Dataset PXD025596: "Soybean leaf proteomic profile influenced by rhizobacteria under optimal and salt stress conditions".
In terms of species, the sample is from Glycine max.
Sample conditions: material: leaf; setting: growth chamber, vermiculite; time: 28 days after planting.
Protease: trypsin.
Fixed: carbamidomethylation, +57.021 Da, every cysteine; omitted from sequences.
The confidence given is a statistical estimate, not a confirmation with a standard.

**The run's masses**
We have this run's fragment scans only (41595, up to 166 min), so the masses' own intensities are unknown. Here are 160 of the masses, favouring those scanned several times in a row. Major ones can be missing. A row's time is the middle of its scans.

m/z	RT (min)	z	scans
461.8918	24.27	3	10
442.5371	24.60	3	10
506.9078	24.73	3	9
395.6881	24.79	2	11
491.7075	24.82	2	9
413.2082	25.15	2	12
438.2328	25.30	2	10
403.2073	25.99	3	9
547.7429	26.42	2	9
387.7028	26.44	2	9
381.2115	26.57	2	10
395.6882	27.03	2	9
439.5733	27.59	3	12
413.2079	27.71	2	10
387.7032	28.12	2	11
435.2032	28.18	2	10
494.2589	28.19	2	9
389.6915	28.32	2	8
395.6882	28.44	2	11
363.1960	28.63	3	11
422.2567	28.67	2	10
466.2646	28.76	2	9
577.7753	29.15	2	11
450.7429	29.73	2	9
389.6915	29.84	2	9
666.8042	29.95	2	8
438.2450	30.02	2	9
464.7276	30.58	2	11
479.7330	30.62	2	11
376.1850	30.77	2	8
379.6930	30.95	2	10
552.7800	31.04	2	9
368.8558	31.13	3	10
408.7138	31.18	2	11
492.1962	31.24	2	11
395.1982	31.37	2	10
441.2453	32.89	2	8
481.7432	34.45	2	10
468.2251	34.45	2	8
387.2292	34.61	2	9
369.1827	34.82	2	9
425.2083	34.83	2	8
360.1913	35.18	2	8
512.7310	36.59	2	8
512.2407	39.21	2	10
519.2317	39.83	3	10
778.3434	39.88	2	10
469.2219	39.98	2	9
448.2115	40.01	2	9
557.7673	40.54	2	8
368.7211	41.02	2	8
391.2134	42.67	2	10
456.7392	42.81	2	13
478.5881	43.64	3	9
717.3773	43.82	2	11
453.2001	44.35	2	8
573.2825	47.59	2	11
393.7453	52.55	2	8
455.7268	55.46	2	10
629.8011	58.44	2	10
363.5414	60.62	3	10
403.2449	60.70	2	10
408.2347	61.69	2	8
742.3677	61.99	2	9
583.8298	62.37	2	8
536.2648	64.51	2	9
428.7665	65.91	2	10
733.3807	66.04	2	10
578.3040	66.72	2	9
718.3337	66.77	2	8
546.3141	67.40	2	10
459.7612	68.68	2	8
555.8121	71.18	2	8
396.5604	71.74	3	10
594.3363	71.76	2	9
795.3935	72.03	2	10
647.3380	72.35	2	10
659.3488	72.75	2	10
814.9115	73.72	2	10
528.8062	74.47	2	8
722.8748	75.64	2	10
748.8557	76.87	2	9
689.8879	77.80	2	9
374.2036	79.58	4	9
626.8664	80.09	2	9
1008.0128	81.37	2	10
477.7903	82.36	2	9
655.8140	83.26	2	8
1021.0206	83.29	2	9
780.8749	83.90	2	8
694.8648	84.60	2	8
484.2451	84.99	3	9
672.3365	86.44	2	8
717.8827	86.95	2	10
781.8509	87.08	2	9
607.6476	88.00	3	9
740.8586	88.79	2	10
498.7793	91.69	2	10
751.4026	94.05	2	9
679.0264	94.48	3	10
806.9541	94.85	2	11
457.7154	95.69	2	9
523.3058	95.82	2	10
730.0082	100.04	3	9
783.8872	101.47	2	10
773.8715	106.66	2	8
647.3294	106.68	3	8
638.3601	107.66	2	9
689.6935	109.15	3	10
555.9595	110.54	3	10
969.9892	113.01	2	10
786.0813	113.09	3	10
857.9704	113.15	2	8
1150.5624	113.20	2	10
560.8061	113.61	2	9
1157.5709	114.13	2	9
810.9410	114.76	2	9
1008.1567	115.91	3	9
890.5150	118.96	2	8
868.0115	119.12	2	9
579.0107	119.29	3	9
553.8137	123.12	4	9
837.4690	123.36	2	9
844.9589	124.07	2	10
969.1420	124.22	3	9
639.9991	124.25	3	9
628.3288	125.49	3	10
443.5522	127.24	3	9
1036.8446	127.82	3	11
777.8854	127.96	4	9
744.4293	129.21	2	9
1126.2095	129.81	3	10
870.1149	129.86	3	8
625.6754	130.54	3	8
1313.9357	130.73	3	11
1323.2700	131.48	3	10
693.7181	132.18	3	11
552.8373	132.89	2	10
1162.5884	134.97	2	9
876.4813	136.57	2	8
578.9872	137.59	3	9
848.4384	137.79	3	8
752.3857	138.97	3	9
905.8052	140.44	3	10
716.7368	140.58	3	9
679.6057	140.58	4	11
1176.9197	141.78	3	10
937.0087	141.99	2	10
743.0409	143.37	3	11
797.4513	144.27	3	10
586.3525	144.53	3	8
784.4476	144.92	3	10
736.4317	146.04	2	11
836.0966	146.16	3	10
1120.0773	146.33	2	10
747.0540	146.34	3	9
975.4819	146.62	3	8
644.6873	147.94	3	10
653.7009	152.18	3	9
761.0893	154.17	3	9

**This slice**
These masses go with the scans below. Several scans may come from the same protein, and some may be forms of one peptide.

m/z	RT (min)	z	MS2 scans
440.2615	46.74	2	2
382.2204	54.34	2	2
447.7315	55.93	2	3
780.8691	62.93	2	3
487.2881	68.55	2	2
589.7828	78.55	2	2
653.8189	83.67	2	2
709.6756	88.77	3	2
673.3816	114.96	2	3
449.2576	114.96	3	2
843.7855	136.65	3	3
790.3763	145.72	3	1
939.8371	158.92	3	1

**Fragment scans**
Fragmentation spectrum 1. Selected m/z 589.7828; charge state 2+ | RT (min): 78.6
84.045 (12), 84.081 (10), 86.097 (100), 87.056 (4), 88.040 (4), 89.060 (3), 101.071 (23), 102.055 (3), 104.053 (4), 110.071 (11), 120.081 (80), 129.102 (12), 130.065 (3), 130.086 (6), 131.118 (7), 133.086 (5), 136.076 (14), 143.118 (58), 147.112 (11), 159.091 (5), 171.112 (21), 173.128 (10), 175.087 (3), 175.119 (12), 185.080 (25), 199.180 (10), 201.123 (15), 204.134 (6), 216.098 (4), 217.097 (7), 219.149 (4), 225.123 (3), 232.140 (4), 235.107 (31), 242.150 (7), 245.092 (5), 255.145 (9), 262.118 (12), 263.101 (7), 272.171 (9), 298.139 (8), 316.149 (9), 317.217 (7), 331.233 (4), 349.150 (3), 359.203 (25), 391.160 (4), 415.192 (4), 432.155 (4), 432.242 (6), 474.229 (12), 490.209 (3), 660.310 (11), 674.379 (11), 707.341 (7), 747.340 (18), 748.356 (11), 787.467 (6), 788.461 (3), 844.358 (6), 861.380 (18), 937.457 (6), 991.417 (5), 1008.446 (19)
Best candidate: AVFNSWDSPR, probability 99%
Assignments: 175.12 = y1, 272.17 = y2, 359.20 = y3, 474.23 = y4, 660.31 = y5, 747.34 = y6, 861.38 = y7, 1008.45 = y8, 171.11 = b2, 255.15 = y2-NH3, 844.36 = y7-NH3, 991.42 = y8-NH3, 415.19 = b4-NH3, 143.12 = a2, 349.15 = int(FNS), 87.06 = immonium N, 88.04 = immonium D, 120.08 = immonium F, 159.09 = immonium W
Probable co-eluting peptide: DFQISQQALK, charge 2, m/z 589.32; its peaks: 147.11 = y1, 263.10 = b2, 331.23 = y3, 391.16 = b3, 674.38 = y6, 787.47 = y7

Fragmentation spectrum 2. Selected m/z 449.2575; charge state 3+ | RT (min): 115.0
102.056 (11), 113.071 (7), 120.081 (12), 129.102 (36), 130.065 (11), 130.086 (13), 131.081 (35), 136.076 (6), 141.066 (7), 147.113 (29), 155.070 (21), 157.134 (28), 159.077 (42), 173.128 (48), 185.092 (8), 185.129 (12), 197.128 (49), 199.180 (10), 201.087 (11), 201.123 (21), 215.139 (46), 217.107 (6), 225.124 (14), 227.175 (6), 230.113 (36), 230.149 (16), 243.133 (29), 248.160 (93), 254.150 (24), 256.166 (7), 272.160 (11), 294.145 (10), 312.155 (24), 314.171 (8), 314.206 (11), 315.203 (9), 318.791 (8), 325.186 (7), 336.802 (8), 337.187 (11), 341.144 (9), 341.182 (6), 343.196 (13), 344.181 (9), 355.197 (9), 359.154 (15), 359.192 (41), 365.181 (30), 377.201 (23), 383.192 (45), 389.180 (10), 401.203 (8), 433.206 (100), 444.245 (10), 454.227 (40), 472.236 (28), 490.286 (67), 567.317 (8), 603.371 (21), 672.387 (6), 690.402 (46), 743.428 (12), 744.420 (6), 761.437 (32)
Best candidate: ELSAAIASILETK, probability 99%
Assignments: 147.11 = y1, 248.16 = y2, 377.20 = y3, 490.29 = y4, 603.37 = y5, 690.40 = y6, 761.44 = y7, 243.13 = b2, 401.20 = b4, 472.24 = b5, 129.10 = y1-H2O, 130.09 = y1-NH3, 230.15 = y2-H2O, 359.19 = y3-H2O, 672.39 = y6-H2O, 337.19 = y6-NH3^2, 743.43 = y7-H2O, 225.12 = b2-H2O, 312.16 = b3-H2O, 383.19 = b4-H2O, 454.23 = b5-H2O, 567.32 = b6-H2O, 102.06 = a1, 215.14 = a2, 444.25 = a5, 131.08 = int(SA-CO), 141.07 = int(SA-H2O), 157.13 = int(AI-CO), 159.08 = int(SA), 173.13 = int(LS-CO), 185.13 = int(AI), 199.18 = int(IL-CO), 201.12 = int(LS), 227.18 = int(IL), 230.11 = int(SAA), 254.15 = int(LSA-H2O), 256.17 = int(AAI), 272.16 = int(LSA), 314.21 = int(SIL), 343.20 = int(LSAA), 344.18 = int(LET)

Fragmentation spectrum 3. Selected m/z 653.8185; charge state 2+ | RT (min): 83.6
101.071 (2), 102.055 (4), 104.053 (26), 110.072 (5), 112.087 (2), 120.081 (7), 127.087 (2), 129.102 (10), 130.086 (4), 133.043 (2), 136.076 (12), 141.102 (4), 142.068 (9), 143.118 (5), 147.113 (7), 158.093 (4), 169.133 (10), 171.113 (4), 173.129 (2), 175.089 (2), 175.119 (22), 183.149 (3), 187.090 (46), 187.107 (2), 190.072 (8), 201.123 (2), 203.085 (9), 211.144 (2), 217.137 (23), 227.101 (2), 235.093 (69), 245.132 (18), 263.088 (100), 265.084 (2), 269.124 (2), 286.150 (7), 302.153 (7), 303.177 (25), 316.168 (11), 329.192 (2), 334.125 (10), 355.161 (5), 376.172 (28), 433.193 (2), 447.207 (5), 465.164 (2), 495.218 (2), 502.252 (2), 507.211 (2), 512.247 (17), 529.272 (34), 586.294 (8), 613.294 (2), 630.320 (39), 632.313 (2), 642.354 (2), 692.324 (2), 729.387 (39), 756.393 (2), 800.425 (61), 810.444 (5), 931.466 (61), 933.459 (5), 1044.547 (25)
Best candidate: MMIMAVTPEQR, probability 99%
Assignments: 175.12 = y1, 303.18 = y2, 529.27 = y4, 630.32 = y5, 729.39 = y6, 800.43 = y7, 931.47 = y8, 1044.55 = y9, 263.09 = b2, 376.17 = b3, 507.21 = b4, 158.09 = y1-NH3, 286.15 = y2-NH3, 512.25 = y4-NH3, 613.29 = y5-NH3, 235.09 = a2, 143.12 = int(AV-CO), 171.11 = int(AV), 173.13 = int(VT-CO), 175.09 = int(MA-CO), 201.12 = int(VT), 203.09 = int(MA), 217.14 = int(MI-CO), 227.10 = int(PE), 245.13 = int(MI), 302.15 = int(MAV), 316.17 = int(IMA), 355.16 = int(PEQ), 447.21 = int(MIMA), 101.07 = immonium Q, 102.06 = immonium E, 104.05 = immonium M, 112.09 = immonium R-NH3

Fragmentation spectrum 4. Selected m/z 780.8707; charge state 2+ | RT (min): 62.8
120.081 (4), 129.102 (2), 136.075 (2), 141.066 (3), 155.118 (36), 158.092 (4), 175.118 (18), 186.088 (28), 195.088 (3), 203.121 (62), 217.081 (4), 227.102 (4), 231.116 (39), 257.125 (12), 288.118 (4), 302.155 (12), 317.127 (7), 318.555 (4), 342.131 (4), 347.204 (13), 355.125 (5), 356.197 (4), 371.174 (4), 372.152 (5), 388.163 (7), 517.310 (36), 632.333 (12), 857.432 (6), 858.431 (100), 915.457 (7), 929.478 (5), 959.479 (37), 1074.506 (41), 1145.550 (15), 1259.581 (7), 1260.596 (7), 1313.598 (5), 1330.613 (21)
Best candidate: VMANADTPEDAVTAR, probability 99%
Assignments: 175.12 = y1, 347.20 = y3, 517.31 = y5, 632.33 = y6, 858.43 = y8, 959.48 = y9, 1074.51 = y10, 1145.55 = y11, 1259.58 = y12, 1330.61 = y13, 231.12 = b2, 302.16 = b3, 158.09 = y1-NH3, 1313.60 = y13-NH3, 203.12 = a2, 186.09 = int(AN), 217.08 = int(DT), 227.10 = int(PE), 257.13 = int(ANA), 288.12 = int(ADT), 317.13 = int(MAN), 342.13 = int(PED), 372.15 = int(ANAD), 388.16 = int(MANA)

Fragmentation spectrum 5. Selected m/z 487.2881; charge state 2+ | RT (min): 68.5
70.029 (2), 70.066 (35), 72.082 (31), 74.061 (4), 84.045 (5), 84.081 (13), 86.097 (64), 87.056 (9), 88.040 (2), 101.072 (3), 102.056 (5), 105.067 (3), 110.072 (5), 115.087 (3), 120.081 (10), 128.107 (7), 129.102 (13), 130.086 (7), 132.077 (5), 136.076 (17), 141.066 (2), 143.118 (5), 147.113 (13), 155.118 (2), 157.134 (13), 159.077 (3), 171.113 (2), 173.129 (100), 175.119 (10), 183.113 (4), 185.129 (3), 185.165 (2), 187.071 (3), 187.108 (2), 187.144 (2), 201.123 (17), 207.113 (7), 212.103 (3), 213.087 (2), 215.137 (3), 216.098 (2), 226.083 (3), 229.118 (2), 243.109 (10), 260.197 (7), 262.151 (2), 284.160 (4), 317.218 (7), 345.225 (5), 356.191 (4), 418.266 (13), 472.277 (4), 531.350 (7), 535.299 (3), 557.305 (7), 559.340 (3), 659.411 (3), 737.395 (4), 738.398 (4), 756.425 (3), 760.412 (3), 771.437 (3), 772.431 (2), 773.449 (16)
Best candidate: SINQITGLK, probability 99%
Assignments: 147.11 = y1, 260.20 = y2, 317.22 = y3, 418.27 = y4, 531.35 = y5, 659.41 = y6, 773.45 = y7, 201.12 = b2, 129.10 = y1-H2O, 130.09 = y1-NH3, 756.43 = y7-NH3, 183.11 = b2-H2O, 173.13 = a2, 141.07 = int(TG-H2O), 143.12 = int(GL-CO), 159.08 = int(TG), 171.11 = int(GL), 187.14 = int(IT-CO), 215.14 = int(IT), 243.11 = int(NQ), 356.19 = int(INQ), 74.06 = immonium T, 84.05 = immonium Q-NH3, 84.08 = immonium K-NH3, 86.10 = immonium L/I, 87.06 = immonium N, 101.07 = immonium Q

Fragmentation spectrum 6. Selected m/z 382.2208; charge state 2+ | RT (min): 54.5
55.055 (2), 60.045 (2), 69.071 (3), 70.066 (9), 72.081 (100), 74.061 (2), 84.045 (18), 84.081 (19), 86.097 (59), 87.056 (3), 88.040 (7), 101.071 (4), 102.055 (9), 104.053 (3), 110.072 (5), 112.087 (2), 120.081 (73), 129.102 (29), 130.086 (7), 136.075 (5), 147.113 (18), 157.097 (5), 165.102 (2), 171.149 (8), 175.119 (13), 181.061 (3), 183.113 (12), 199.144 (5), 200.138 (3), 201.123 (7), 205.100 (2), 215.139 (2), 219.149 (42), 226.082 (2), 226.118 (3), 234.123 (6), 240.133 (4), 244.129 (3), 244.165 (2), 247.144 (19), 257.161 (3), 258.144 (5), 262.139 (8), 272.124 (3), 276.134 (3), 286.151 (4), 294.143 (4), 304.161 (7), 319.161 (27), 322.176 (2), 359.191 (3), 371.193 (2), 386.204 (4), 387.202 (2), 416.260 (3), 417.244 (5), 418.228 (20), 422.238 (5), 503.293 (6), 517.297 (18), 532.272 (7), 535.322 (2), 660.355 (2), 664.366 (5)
Best candidate: VFVVGDK, probability 99%
Assignments: 147.11 = y1, 262.14 = y2, 319.16 = y3, 418.23 = y4, 517.30 = y5, 664.37 = y6, 247.14 = b2, 129.10 = y1-H2O, 130.09 = y1-NH3, 244.13 = y2-H2O, 219.15 = a2, 157.10 = int(VG), 171.15 = int(VV-CO), 199.14 = int(VV), 272.12 = int(VGD), 371.19 = int(VVGD), 72.08 = immonium V, 84.08 = immonium K-NH3, 88.04 = immonium D, 120.08 = immonium F

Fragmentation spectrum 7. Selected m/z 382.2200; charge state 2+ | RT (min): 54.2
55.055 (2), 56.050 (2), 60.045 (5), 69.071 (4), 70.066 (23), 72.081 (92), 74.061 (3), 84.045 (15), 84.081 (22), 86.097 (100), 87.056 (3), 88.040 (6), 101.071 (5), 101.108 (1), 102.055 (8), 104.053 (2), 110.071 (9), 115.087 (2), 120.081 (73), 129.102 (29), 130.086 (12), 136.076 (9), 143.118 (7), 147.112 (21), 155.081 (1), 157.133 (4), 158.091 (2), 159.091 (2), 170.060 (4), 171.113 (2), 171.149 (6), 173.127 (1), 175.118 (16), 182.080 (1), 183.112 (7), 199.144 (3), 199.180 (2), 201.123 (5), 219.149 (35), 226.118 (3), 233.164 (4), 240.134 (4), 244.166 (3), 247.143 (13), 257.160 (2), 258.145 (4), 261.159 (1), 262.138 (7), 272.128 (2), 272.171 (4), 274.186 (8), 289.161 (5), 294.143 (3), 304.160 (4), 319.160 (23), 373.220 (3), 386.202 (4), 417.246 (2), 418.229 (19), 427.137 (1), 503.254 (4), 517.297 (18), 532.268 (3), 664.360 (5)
The same precursor as scan 6 and at about the same time. Recurring here: scan 6's b2, y1, y2, y3, y4, y5 and y6.
Best candidate: VFVVGDK, probability 99%
Assignments: 147.11 = y1, 262.14 = y2, 319.16 = y3, 418.23 = y4, 517.30 = y5, 664.36 = y6, 247.14 = b2, 129.10 = y1-H2O, 130.09 = y1-NH3, 219.15 = a2, 373.22 = precursor-H2O^2, 171.15 = int(VV-CO), 199.14 = int(VV), 72.08 = immonium V, 84.08 = immonium K-NH3, 88.04 = immonium D, 101.11 = immonium K, 120.08 = immonium F

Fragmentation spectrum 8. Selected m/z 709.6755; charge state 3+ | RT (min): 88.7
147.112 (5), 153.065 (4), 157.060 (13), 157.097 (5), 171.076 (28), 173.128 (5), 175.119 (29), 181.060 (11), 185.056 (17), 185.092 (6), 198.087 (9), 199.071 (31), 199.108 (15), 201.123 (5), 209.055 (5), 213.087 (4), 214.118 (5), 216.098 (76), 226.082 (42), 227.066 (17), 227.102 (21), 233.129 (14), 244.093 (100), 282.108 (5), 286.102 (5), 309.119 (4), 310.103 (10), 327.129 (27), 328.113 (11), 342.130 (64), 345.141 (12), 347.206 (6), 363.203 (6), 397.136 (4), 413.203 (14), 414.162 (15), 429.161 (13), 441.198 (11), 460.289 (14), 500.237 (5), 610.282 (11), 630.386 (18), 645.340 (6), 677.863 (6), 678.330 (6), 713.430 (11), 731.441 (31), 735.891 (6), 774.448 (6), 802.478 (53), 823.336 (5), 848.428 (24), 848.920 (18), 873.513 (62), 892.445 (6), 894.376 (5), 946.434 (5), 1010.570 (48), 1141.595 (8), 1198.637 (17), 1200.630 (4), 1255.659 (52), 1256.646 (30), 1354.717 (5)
Best candidate: NETSPEDVGGMHAATGILTAR, probability 99%
Assignments: 175.12 = y1, 347.21 = y3, 460.29 = y4, 630.39 = y6, 731.44 = y7, 802.48 = y8, 873.51 = y9, 1010.57 = y10, 1198.64 = y12, 1255.66 = y13, 1354.72 = y14, 677.86 = y14^2, 848.43 = y17^2, 244.09 = b2, 345.14 = b3, 713.43 = y7-H2O, 226.08 = b2-H2O, 227.07 = b2-NH3, 327.13 = b3-H2O, 328.11 = b3-NH3, 414.16 = b4-H2O, 216.10 = a2, 157.10 = int(VG), 185.09 = int(SP), 199.11 = int(PE-CO), 214.12 = int(VGG), 227.10 = int(PE), 342.13 = int(PED), 429.16 = int(SPED), 441.20 = int(PEDV)

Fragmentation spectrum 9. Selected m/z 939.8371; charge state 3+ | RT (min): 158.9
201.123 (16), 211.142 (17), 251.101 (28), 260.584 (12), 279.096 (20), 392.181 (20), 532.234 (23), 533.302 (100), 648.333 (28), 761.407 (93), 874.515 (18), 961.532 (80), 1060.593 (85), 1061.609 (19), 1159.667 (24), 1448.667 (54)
Best candidate: DYISAIADELKDNPLVVSILDGSTLR, probability 90%
Assignments: 533.30 = y5, 648.33 = y6, 761.41 = y7, 874.52 = y8, 961.53 = y9, 1060.59 = y10, 1159.67 = y11, 279.10 = b2, 392.18 = b3, 1448.67 = b13, 532.23 = b5-H2O, 251.10 = a2, 201.12 = int(IS), 211.14 = int(PL)

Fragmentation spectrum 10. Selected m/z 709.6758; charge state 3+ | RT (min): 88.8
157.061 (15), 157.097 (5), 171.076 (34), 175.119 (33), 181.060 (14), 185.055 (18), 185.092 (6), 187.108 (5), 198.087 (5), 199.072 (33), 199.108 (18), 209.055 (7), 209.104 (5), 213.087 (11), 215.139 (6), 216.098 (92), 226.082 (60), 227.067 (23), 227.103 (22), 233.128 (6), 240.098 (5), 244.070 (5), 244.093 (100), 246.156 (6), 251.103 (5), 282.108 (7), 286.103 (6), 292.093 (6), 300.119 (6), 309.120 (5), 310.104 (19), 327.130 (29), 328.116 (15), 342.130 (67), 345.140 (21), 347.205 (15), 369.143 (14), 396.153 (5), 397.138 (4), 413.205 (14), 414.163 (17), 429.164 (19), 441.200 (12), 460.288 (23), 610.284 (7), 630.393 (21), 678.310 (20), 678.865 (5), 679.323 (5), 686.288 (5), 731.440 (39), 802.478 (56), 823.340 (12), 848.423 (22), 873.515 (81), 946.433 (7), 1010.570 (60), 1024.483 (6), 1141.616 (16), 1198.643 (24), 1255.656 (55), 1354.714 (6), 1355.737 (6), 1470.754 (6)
The same precursor as scan 8 and at about the same time. Recurring here: scan 8's y7, y8, y9, y10, y12, y13, y14 and y17^2.
Best candidate: NETSPEDVGGMHAATGILTAR, probability 99%
Assignments: 175.12 = y1, 246.16 = y2, 347.21 = y3, 460.29 = y4, 630.39 = y6, 731.44 = y7, 802.48 = y8, 873.52 = y9, 1010.57 = y10, 1141.62 = y11, 1198.64 = y12, 1255.66 = y13, 1354.71 = y14, 848.42 = y17^2, 244.09 = b2, 345.14 = b3, 226.08 = b2-H2O, 227.07 = b2-NH3, 327.13 = b3-H2O, 328.12 = b3-NH3, 414.16 = b4-H2O, 216.10 = a2, 157.10 = int(VG), 185.09 = int(SP), 199.11 = int(PE-CO), 209.10 = int(HA), 215.14 = int(LT), 227.10 = int(PE), 342.13 = int(PED), 429.16 = int(SPED), 441.20 = int(PEDV)

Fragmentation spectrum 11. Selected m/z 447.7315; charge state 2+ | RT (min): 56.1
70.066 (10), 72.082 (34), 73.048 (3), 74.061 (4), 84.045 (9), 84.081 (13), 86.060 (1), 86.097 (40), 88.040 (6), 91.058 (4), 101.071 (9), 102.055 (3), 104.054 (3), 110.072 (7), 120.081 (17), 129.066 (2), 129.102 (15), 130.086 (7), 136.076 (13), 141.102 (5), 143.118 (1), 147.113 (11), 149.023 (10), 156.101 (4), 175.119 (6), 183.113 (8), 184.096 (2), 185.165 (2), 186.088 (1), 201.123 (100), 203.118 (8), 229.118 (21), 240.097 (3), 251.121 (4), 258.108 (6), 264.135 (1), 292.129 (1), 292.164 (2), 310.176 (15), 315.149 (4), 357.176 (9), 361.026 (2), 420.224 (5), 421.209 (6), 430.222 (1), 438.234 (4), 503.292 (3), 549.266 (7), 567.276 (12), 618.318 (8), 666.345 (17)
Best candidate: DLVEQYK, probability 99%
Assignments: 147.11 = y1, 310.18 = y2, 438.23 = y3, 567.28 = y4, 666.35 = y5, 229.12 = b2, 129.10 = y1-H2O, 130.09 = y1-NH3, 292.16 = y2-H2O, 420.22 = y3-H2O, 421.21 = y3-NH3, 549.27 = y4-H2O, 88.04 = a1, 201.12 = a2, 240.10 = int(EQ-H2O), 258.11 = int(EQ), 264.14 = int(QY-CO), 292.13 = int(QY), 357.18 = int(VEQ), 72.08 = immonium V, 84.05 = immonium E-H2O, 84.08 = immonium K-NH3, 86.10 = immonium L/I, 101.07 = immonium Q, 102.06 = immonium E, 136.08 = immonium Y

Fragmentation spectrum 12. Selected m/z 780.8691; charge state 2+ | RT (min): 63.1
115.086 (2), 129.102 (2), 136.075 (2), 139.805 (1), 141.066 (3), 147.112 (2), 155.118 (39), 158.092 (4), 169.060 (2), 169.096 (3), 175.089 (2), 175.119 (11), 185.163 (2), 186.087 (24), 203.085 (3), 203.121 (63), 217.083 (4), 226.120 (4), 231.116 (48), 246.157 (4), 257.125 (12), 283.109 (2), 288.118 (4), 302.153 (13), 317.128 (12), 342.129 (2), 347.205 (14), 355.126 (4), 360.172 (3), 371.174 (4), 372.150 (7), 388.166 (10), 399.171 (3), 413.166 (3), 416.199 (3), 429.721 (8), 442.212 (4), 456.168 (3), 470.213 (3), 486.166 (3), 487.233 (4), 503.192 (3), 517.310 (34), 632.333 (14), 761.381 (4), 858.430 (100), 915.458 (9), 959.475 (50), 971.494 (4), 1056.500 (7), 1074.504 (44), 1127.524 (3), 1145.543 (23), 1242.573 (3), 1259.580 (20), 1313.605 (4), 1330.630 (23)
Same precursor as scan 4 and at about the same time. Shared peaks include that scan's y5, y6, y8, y9, y10, y11, y12 and y13.
Best candidate: VMANADTPEDAVTAR, probability 99%
Assignments: 175.12 = y1, 246.16 = y2, 347.21 = y3, 517.31 = y5, 632.33 = y6, 761.38 = y7, 858.43 = y8, 429.72 = y8^2, 959.48 = y9, 1074.50 = y10, 1145.54 = y11, 1259.58 = y12, 1330.63 = y13, 231.12 = b2, 302.15 = b3, 416.20 = b4, 487.23 = b5, 158.09 = y1-NH3, 1056.50 = y10-H2O, 1127.52 = y11-H2O, 1242.57 = y12-NH3, 1313.61 = y13-NH3, 399.17 = b4-NH3, 470.21 = b5-NH3, 203.12 = a2, 175.09 = int(MA-CO), 186.09 = int(AN), 203.09 = int(MA), 217.08 = int(DT), 257.13 = int(ANA), 288.12 = int(ADT), 317.13 = int(MAN), 342.13 = int(PED), 372.15 = int(ANAD), 388.17 = int(MANA), 413.17 = int(PEDA)

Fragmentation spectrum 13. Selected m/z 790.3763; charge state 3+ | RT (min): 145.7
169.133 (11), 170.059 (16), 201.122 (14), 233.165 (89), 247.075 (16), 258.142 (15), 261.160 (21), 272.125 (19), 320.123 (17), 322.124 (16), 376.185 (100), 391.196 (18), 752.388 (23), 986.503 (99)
Best candidate: FLDMFGDVVMDIPHSLFEEK, probability 60%
Assignments: 752.39 = y6, 986.50 = y8, 261.16 = b2, 376.19 = b3, 258.14 = y2-H2O, 233.17 = a2, 201.12 = int(SL), 247.08 = int(DM), 272.13 = int(GDV), 320.12 = int(FGD)

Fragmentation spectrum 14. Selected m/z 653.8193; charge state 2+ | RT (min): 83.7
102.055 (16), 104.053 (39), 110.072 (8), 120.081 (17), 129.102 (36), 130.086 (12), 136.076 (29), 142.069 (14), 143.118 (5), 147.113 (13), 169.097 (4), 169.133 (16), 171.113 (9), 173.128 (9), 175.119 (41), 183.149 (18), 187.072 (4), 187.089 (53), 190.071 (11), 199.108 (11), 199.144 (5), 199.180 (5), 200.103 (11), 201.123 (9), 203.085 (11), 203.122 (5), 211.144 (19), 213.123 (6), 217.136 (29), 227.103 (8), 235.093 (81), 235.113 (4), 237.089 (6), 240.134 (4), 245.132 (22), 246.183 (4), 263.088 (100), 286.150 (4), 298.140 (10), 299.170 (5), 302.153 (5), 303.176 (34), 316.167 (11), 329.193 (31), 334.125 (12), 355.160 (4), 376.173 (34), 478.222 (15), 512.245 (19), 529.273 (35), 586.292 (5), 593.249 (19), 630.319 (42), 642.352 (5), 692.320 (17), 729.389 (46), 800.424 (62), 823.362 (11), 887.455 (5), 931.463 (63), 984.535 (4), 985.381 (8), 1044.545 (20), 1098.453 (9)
The same precursor as scan 3 and at about the same time. Recurring here: scan 3's y1, y2, y4, y5, y6, y7, y8 and y9.
Best candidate: MMIMAVTPEQR, probability 99%
Assignments: 175.12 = y1, 303.18 = y2, 529.27 = y4, 630.32 = y5, 729.39 = y6, 800.42 = y7, 931.46 = y8, 1044.55 = y9, 263.09 = b2, 376.17 = b3, 286.15 = y2-NH3, 512.25 = y4-NH3, 235.09 = a2, 143.12 = int(AV-CO), 171.11 = int(AV), 173.13 = int(VT-CO), 199.11 = int(TP), 201.12 = int(VT), 203.09 = int(MA), 217.14 = int(MI-CO), 227.10 = int(PE), 245.13 = int(MI), 302.15 = int(MAV), 316.17 = int(IMA), 355.16 = int(PEQ), 102.06 = immonium E, 104.05 = immonium M

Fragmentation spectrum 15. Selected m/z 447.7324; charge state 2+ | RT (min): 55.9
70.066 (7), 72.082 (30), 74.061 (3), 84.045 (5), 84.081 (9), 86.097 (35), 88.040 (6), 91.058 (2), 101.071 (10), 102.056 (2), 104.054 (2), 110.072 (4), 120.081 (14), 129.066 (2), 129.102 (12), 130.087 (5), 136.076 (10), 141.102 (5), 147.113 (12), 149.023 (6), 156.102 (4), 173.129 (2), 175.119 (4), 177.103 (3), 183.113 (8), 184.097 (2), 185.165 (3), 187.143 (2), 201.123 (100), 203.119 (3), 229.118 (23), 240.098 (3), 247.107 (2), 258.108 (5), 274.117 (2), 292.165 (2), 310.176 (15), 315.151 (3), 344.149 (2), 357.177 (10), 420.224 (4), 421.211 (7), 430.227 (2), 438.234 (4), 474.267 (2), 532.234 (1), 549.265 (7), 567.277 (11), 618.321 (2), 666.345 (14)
Same precursor as scan 11 and at about the same time. Recurring here: that scan's b2, y1, y2, y3, y4 and y5.
Best candidate: DLVEQYK, probability 99%
Assignments: 147.11 = y1, 310.18 = y2, 438.23 = y3, 567.28 = y4, 666.35 = y5, 229.12 = b2, 129.10 = y1-H2O, 130.09 = y1-NH3, 292.17 = y2-H2O, 420.22 = y3-H2O, 421.21 = y3-NH3, 549.27 = y4-H2O, 88.04 = a1, 201.12 = a2, 240.10 = int(EQ-H2O), 258.11 = int(EQ), 357.18 = int(VEQ), 72.08 = immonium V, 84.05 = immonium E-H2O, 84.08 = immonium K-NH3, 86.10 = immonium L/I, 101.07 = immonium Q, 102.06 = immonium E, 136.08 = immonium Y

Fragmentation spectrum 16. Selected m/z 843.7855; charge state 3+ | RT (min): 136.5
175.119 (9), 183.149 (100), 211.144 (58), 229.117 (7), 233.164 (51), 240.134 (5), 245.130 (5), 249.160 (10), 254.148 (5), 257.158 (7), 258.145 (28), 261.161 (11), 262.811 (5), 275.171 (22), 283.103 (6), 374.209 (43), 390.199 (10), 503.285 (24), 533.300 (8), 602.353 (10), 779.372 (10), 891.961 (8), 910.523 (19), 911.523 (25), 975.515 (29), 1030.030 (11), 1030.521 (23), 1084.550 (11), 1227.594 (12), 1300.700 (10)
Best candidate: FLPIYLSGGILQHDPFEVLDQK, probability 90%
Assignments: 275.17 = y2, 390.20 = y3, 503.29 = y4, 602.35 = y5, 975.52 = y8, 1227.59 = y10, 891.96 = y16^2, 1030.03 = y18^2, 261.16 = b2, 258.15 = y2-NH3, 233.16 = a2, 374.21 = int(PIY)

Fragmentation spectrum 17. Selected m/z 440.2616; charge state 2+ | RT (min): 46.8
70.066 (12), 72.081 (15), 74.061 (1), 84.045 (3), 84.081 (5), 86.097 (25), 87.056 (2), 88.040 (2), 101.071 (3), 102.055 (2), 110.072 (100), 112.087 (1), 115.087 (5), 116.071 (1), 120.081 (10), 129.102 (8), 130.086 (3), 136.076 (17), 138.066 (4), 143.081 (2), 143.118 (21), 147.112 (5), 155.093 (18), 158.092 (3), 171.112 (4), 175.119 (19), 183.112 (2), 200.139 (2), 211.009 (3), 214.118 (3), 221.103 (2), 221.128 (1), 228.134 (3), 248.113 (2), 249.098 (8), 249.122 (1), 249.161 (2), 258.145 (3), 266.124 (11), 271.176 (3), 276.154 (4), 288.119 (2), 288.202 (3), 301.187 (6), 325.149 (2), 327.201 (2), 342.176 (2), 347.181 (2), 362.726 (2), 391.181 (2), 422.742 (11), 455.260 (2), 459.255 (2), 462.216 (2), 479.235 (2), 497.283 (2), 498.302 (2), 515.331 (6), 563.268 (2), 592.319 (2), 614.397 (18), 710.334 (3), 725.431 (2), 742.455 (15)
Best candidate: HQVNLIR, probability 99%
Assignments: 175.12 = y1, 288.20 = y2, 515.33 = y4, 614.40 = y5, 742.46 = y6, 266.12 = b2, 479.24 = b4, 592.32 = b5, 158.09 = y1-NH3, 271.18 = y2-NH3, 498.30 = y4-NH3, 725.43 = y6-NH3, 248.11 = b2-H2O, 249.10 = b2-NH3, 347.18 = b3-H2O, 200.14 = int(QV-CO), 214.12 = int(VN), 228.13 = int(QV), 327.20 = int(VNL), 342.18 = int(QVN), 455.26 = int(QVNL), 72.08 = immonium V, 84.05 = immonium Q-NH3, 86.10 = immonium L/I, 87.06 = immonium N, 101.07 = immonium Q, 110.07 = immonium H, 112.09 = immonium R-NH3

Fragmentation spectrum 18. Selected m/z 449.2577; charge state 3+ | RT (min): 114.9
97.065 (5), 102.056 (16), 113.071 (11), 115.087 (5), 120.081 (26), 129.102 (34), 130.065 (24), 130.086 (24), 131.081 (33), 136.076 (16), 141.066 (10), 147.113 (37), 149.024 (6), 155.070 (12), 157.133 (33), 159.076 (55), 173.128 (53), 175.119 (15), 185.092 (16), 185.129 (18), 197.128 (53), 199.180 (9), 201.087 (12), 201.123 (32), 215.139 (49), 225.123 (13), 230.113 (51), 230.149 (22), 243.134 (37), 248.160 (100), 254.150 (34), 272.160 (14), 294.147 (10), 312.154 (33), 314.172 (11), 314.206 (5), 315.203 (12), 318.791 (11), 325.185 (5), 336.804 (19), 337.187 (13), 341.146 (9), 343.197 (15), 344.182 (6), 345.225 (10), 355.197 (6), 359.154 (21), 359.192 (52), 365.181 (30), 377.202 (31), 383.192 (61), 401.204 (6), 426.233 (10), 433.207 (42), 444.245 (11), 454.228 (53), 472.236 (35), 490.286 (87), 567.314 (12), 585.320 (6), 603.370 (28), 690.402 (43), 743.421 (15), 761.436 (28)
The same precursor as scan 2 and at about the same time. Shared peaks include that scan's b5, y1, y2, y3, y4, y5, y6 and y7.
Best candidate: ELSAAIASILETK, probability 99%
Assignments: 147.11 = y1, 248.16 = y2, 377.20 = y3, 490.29 = y4, 603.37 = y5, 690.40 = y6, 761.44 = y7, 243.13 = b2, 401.20 = b4, 472.24 = b5, 585.32 = b6, 129.10 = y1-H2O, 130.09 = y1-NH3, 230.15 = y2-H2O, 359.19 = y3-H2O, 743.42 = y7-H2O, 225.12 = b2-H2O, 312.15 = b3-H2O, 383.19 = b4-H2O, 454.23 = b5-H2O, 567.31 = b6-H2O, 102.06 = a1, 215.14 = a2, 444.25 = a5, 131.08 = int(SA-CO), 141.07 = int(SA-H2O), 157.13 = int(AI-CO), 159.08 = int(SA), 173.13 = int(LS-CO), 185.13 = int(AI), 201.12 = int(LS), 230.11 = int(SAA), 254.15 = int(LSA-H2O), 272.16 = int(LSA), 314.21 = int(SIL), 343.20 = int(LSAA), 344.18 = int(LET)

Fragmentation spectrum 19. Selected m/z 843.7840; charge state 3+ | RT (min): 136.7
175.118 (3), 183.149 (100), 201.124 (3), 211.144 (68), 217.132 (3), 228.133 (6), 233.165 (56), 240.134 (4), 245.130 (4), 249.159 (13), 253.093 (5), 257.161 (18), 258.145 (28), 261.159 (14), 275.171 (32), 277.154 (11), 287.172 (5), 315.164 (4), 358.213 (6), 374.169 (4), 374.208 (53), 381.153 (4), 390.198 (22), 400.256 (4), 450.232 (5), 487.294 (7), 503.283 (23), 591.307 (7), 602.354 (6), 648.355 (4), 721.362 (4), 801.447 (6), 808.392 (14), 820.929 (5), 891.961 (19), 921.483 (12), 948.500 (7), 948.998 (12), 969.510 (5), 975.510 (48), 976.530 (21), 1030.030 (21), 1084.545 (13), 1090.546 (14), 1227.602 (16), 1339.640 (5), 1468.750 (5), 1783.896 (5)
The same precursor as scan 16 and at about the same time. Recurring here: that scan's y2, y3, y4, y5, y8, y10, y16^2 and y18^2.
Best candidate: FLPIYLSGGILQHDPFEVLDQK, probability 99%
Assignments: 275.17 = y2, 390.20 = y3, 503.28 = y4, 602.35 = y5, 975.51 = y8, 1090.55 = y9, 1227.60 = y10, 1468.75 = y12, 891.96 = y16^2, 948.50 = y17^2, 1030.03 = y18^2, 261.16 = b2, 358.21 = b3, 257.16 = y2-H2O, 258.15 = y2-NH3, 233.17 = a2, 183.15 = int(LP-CO), 201.12 = int(LS), 211.14 = int(LP), 217.13 = int(PF-CO), 228.13 = int(GGI), 245.13 = int(PF), 249.16 = int(IY-CO), 253.09 = int(HD), 277.15 = int(IY), 315.16 = int(LSGG), 374.17 = int(PFE), 374.21 = int(PIY), 381.15 = int(QHD), 487.29 = int(LPIY), 949.00 = y17^2 isotope

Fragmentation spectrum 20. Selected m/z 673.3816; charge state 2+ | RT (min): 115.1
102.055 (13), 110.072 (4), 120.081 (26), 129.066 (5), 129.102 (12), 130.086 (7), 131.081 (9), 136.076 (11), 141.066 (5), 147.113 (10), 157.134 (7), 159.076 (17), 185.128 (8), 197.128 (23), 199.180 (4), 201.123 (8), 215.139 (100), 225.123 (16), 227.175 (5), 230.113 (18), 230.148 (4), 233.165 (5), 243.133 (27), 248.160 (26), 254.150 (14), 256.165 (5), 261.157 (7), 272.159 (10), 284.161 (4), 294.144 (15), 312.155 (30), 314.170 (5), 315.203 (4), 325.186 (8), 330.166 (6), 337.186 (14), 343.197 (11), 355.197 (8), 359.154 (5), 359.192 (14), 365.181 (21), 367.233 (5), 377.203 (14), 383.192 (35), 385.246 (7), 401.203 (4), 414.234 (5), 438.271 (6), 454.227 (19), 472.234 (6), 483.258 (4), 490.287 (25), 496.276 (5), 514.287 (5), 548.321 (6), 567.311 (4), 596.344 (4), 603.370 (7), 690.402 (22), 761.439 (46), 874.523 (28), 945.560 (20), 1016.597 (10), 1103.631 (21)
Same neutral mass as scan 2, in a different charge state and at about the same time. Shared peaks include that scan's b4, y1, y2, y3, y4, y5, y6 and y7.
Best candidate: ELSAAIASILETK, probability 99%
Assignments: 147.11 = y1, 248.16 = y2, 377.20 = y3, 490.29 = y4, 603.37 = y5, 690.40 = y6, 761.44 = y7, 874.52 = y8, 945.56 = y9, 1016.60 = y10, 1103.63 = y11, 243.13 = b2, 330.17 = b3, 401.20 = b4, 129.10 = y1-H2O, 130.09 = y1-NH3, 230.15 = y2-H2O, 359.19 = y3-H2O, 225.12 = b2-H2O, 312.16 = b3-H2O, 383.19 = b4-H2O, 454.23 = b5-H2O, 567.31 = b6-H2O, 102.06 = a1, 215.14 = a2, 131.08 = int(SA-CO), 141.07 = int(SA-H2O), 157.13 = int(AI-CO), 159.08 = int(SA), 185.13 = int(AI), 199.18 = int(IL-CO), 201.12 = int(LS), 227.18 = int(IL), 230.11 = int(SAA), 254.15 = int(LSA-H2O), 256.17 = int(AAI), 272.16 = int(LSA), 343.20 = int(LSAA), 385.25 = int(IASI)

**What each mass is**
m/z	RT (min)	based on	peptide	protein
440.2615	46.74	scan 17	HQVNLIR	Pyruvate, phosphate dikinase (K7MJI6)
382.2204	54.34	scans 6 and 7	VFVVGDK	Pyruvate, phosphate dikinase (K7MJI6)
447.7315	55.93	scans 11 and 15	DLVEQYK	Pyruvate, phosphate dikinase (K7MJI6)
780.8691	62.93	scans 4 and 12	VMANADTPEDAVTAR	Pyruvate, phosphate dikinase (K7MJI6)
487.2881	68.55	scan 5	SINQITGLK	Pyruvate, phosphate dikinase (K7MJI6)
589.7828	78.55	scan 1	AVFNSWDSPR	Pyruvate, phosphate dikinase (K7MJI6)
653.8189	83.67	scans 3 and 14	MMIMAVTPEQR	Pyruvate, phosphate dikinase (K7MJI6)
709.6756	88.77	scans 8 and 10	NETSPEDVGGMHAATGILTAR	Pyruvate, phosphate dikinase (K7MJI6)
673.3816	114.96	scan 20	ELSAAIASILETK	Uncharacterized protein (C6SVD0)
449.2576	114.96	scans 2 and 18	ELSAAIASILETK	Uncharacterized protein (C6SVD0)
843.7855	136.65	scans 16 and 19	FLPIYLSGGILQHDPFEVLDQK	Pyruvate, phosphate dikinase (K7MJI6)
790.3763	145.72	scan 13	FLDMFGDVVMDIPHSLFEEK (uncertain)	Pyruvate, phosphate dikinase (K7MJI6), if the peptide is right
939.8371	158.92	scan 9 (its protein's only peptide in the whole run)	DYISAIADELKDNPLVVSILDGSTLR	EF-hand domain-containing protein (I1JRM7) (rests on one peptide)

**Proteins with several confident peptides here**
- Scans 1, 3, 4, 5, 6, 7, 8, 10, 11, 12, 14, 15, 16, 17 and 19: 9 peptides of Pyruvate, phosphate dikinase (LOC100786435, K7MJI6). These scans cover residues 256-262, 287-296, 302-310, 506-526, 559-565, 613-627, 655-665, 795-801 and 864-885 of its 950 residues. Scan 13 may belong here too.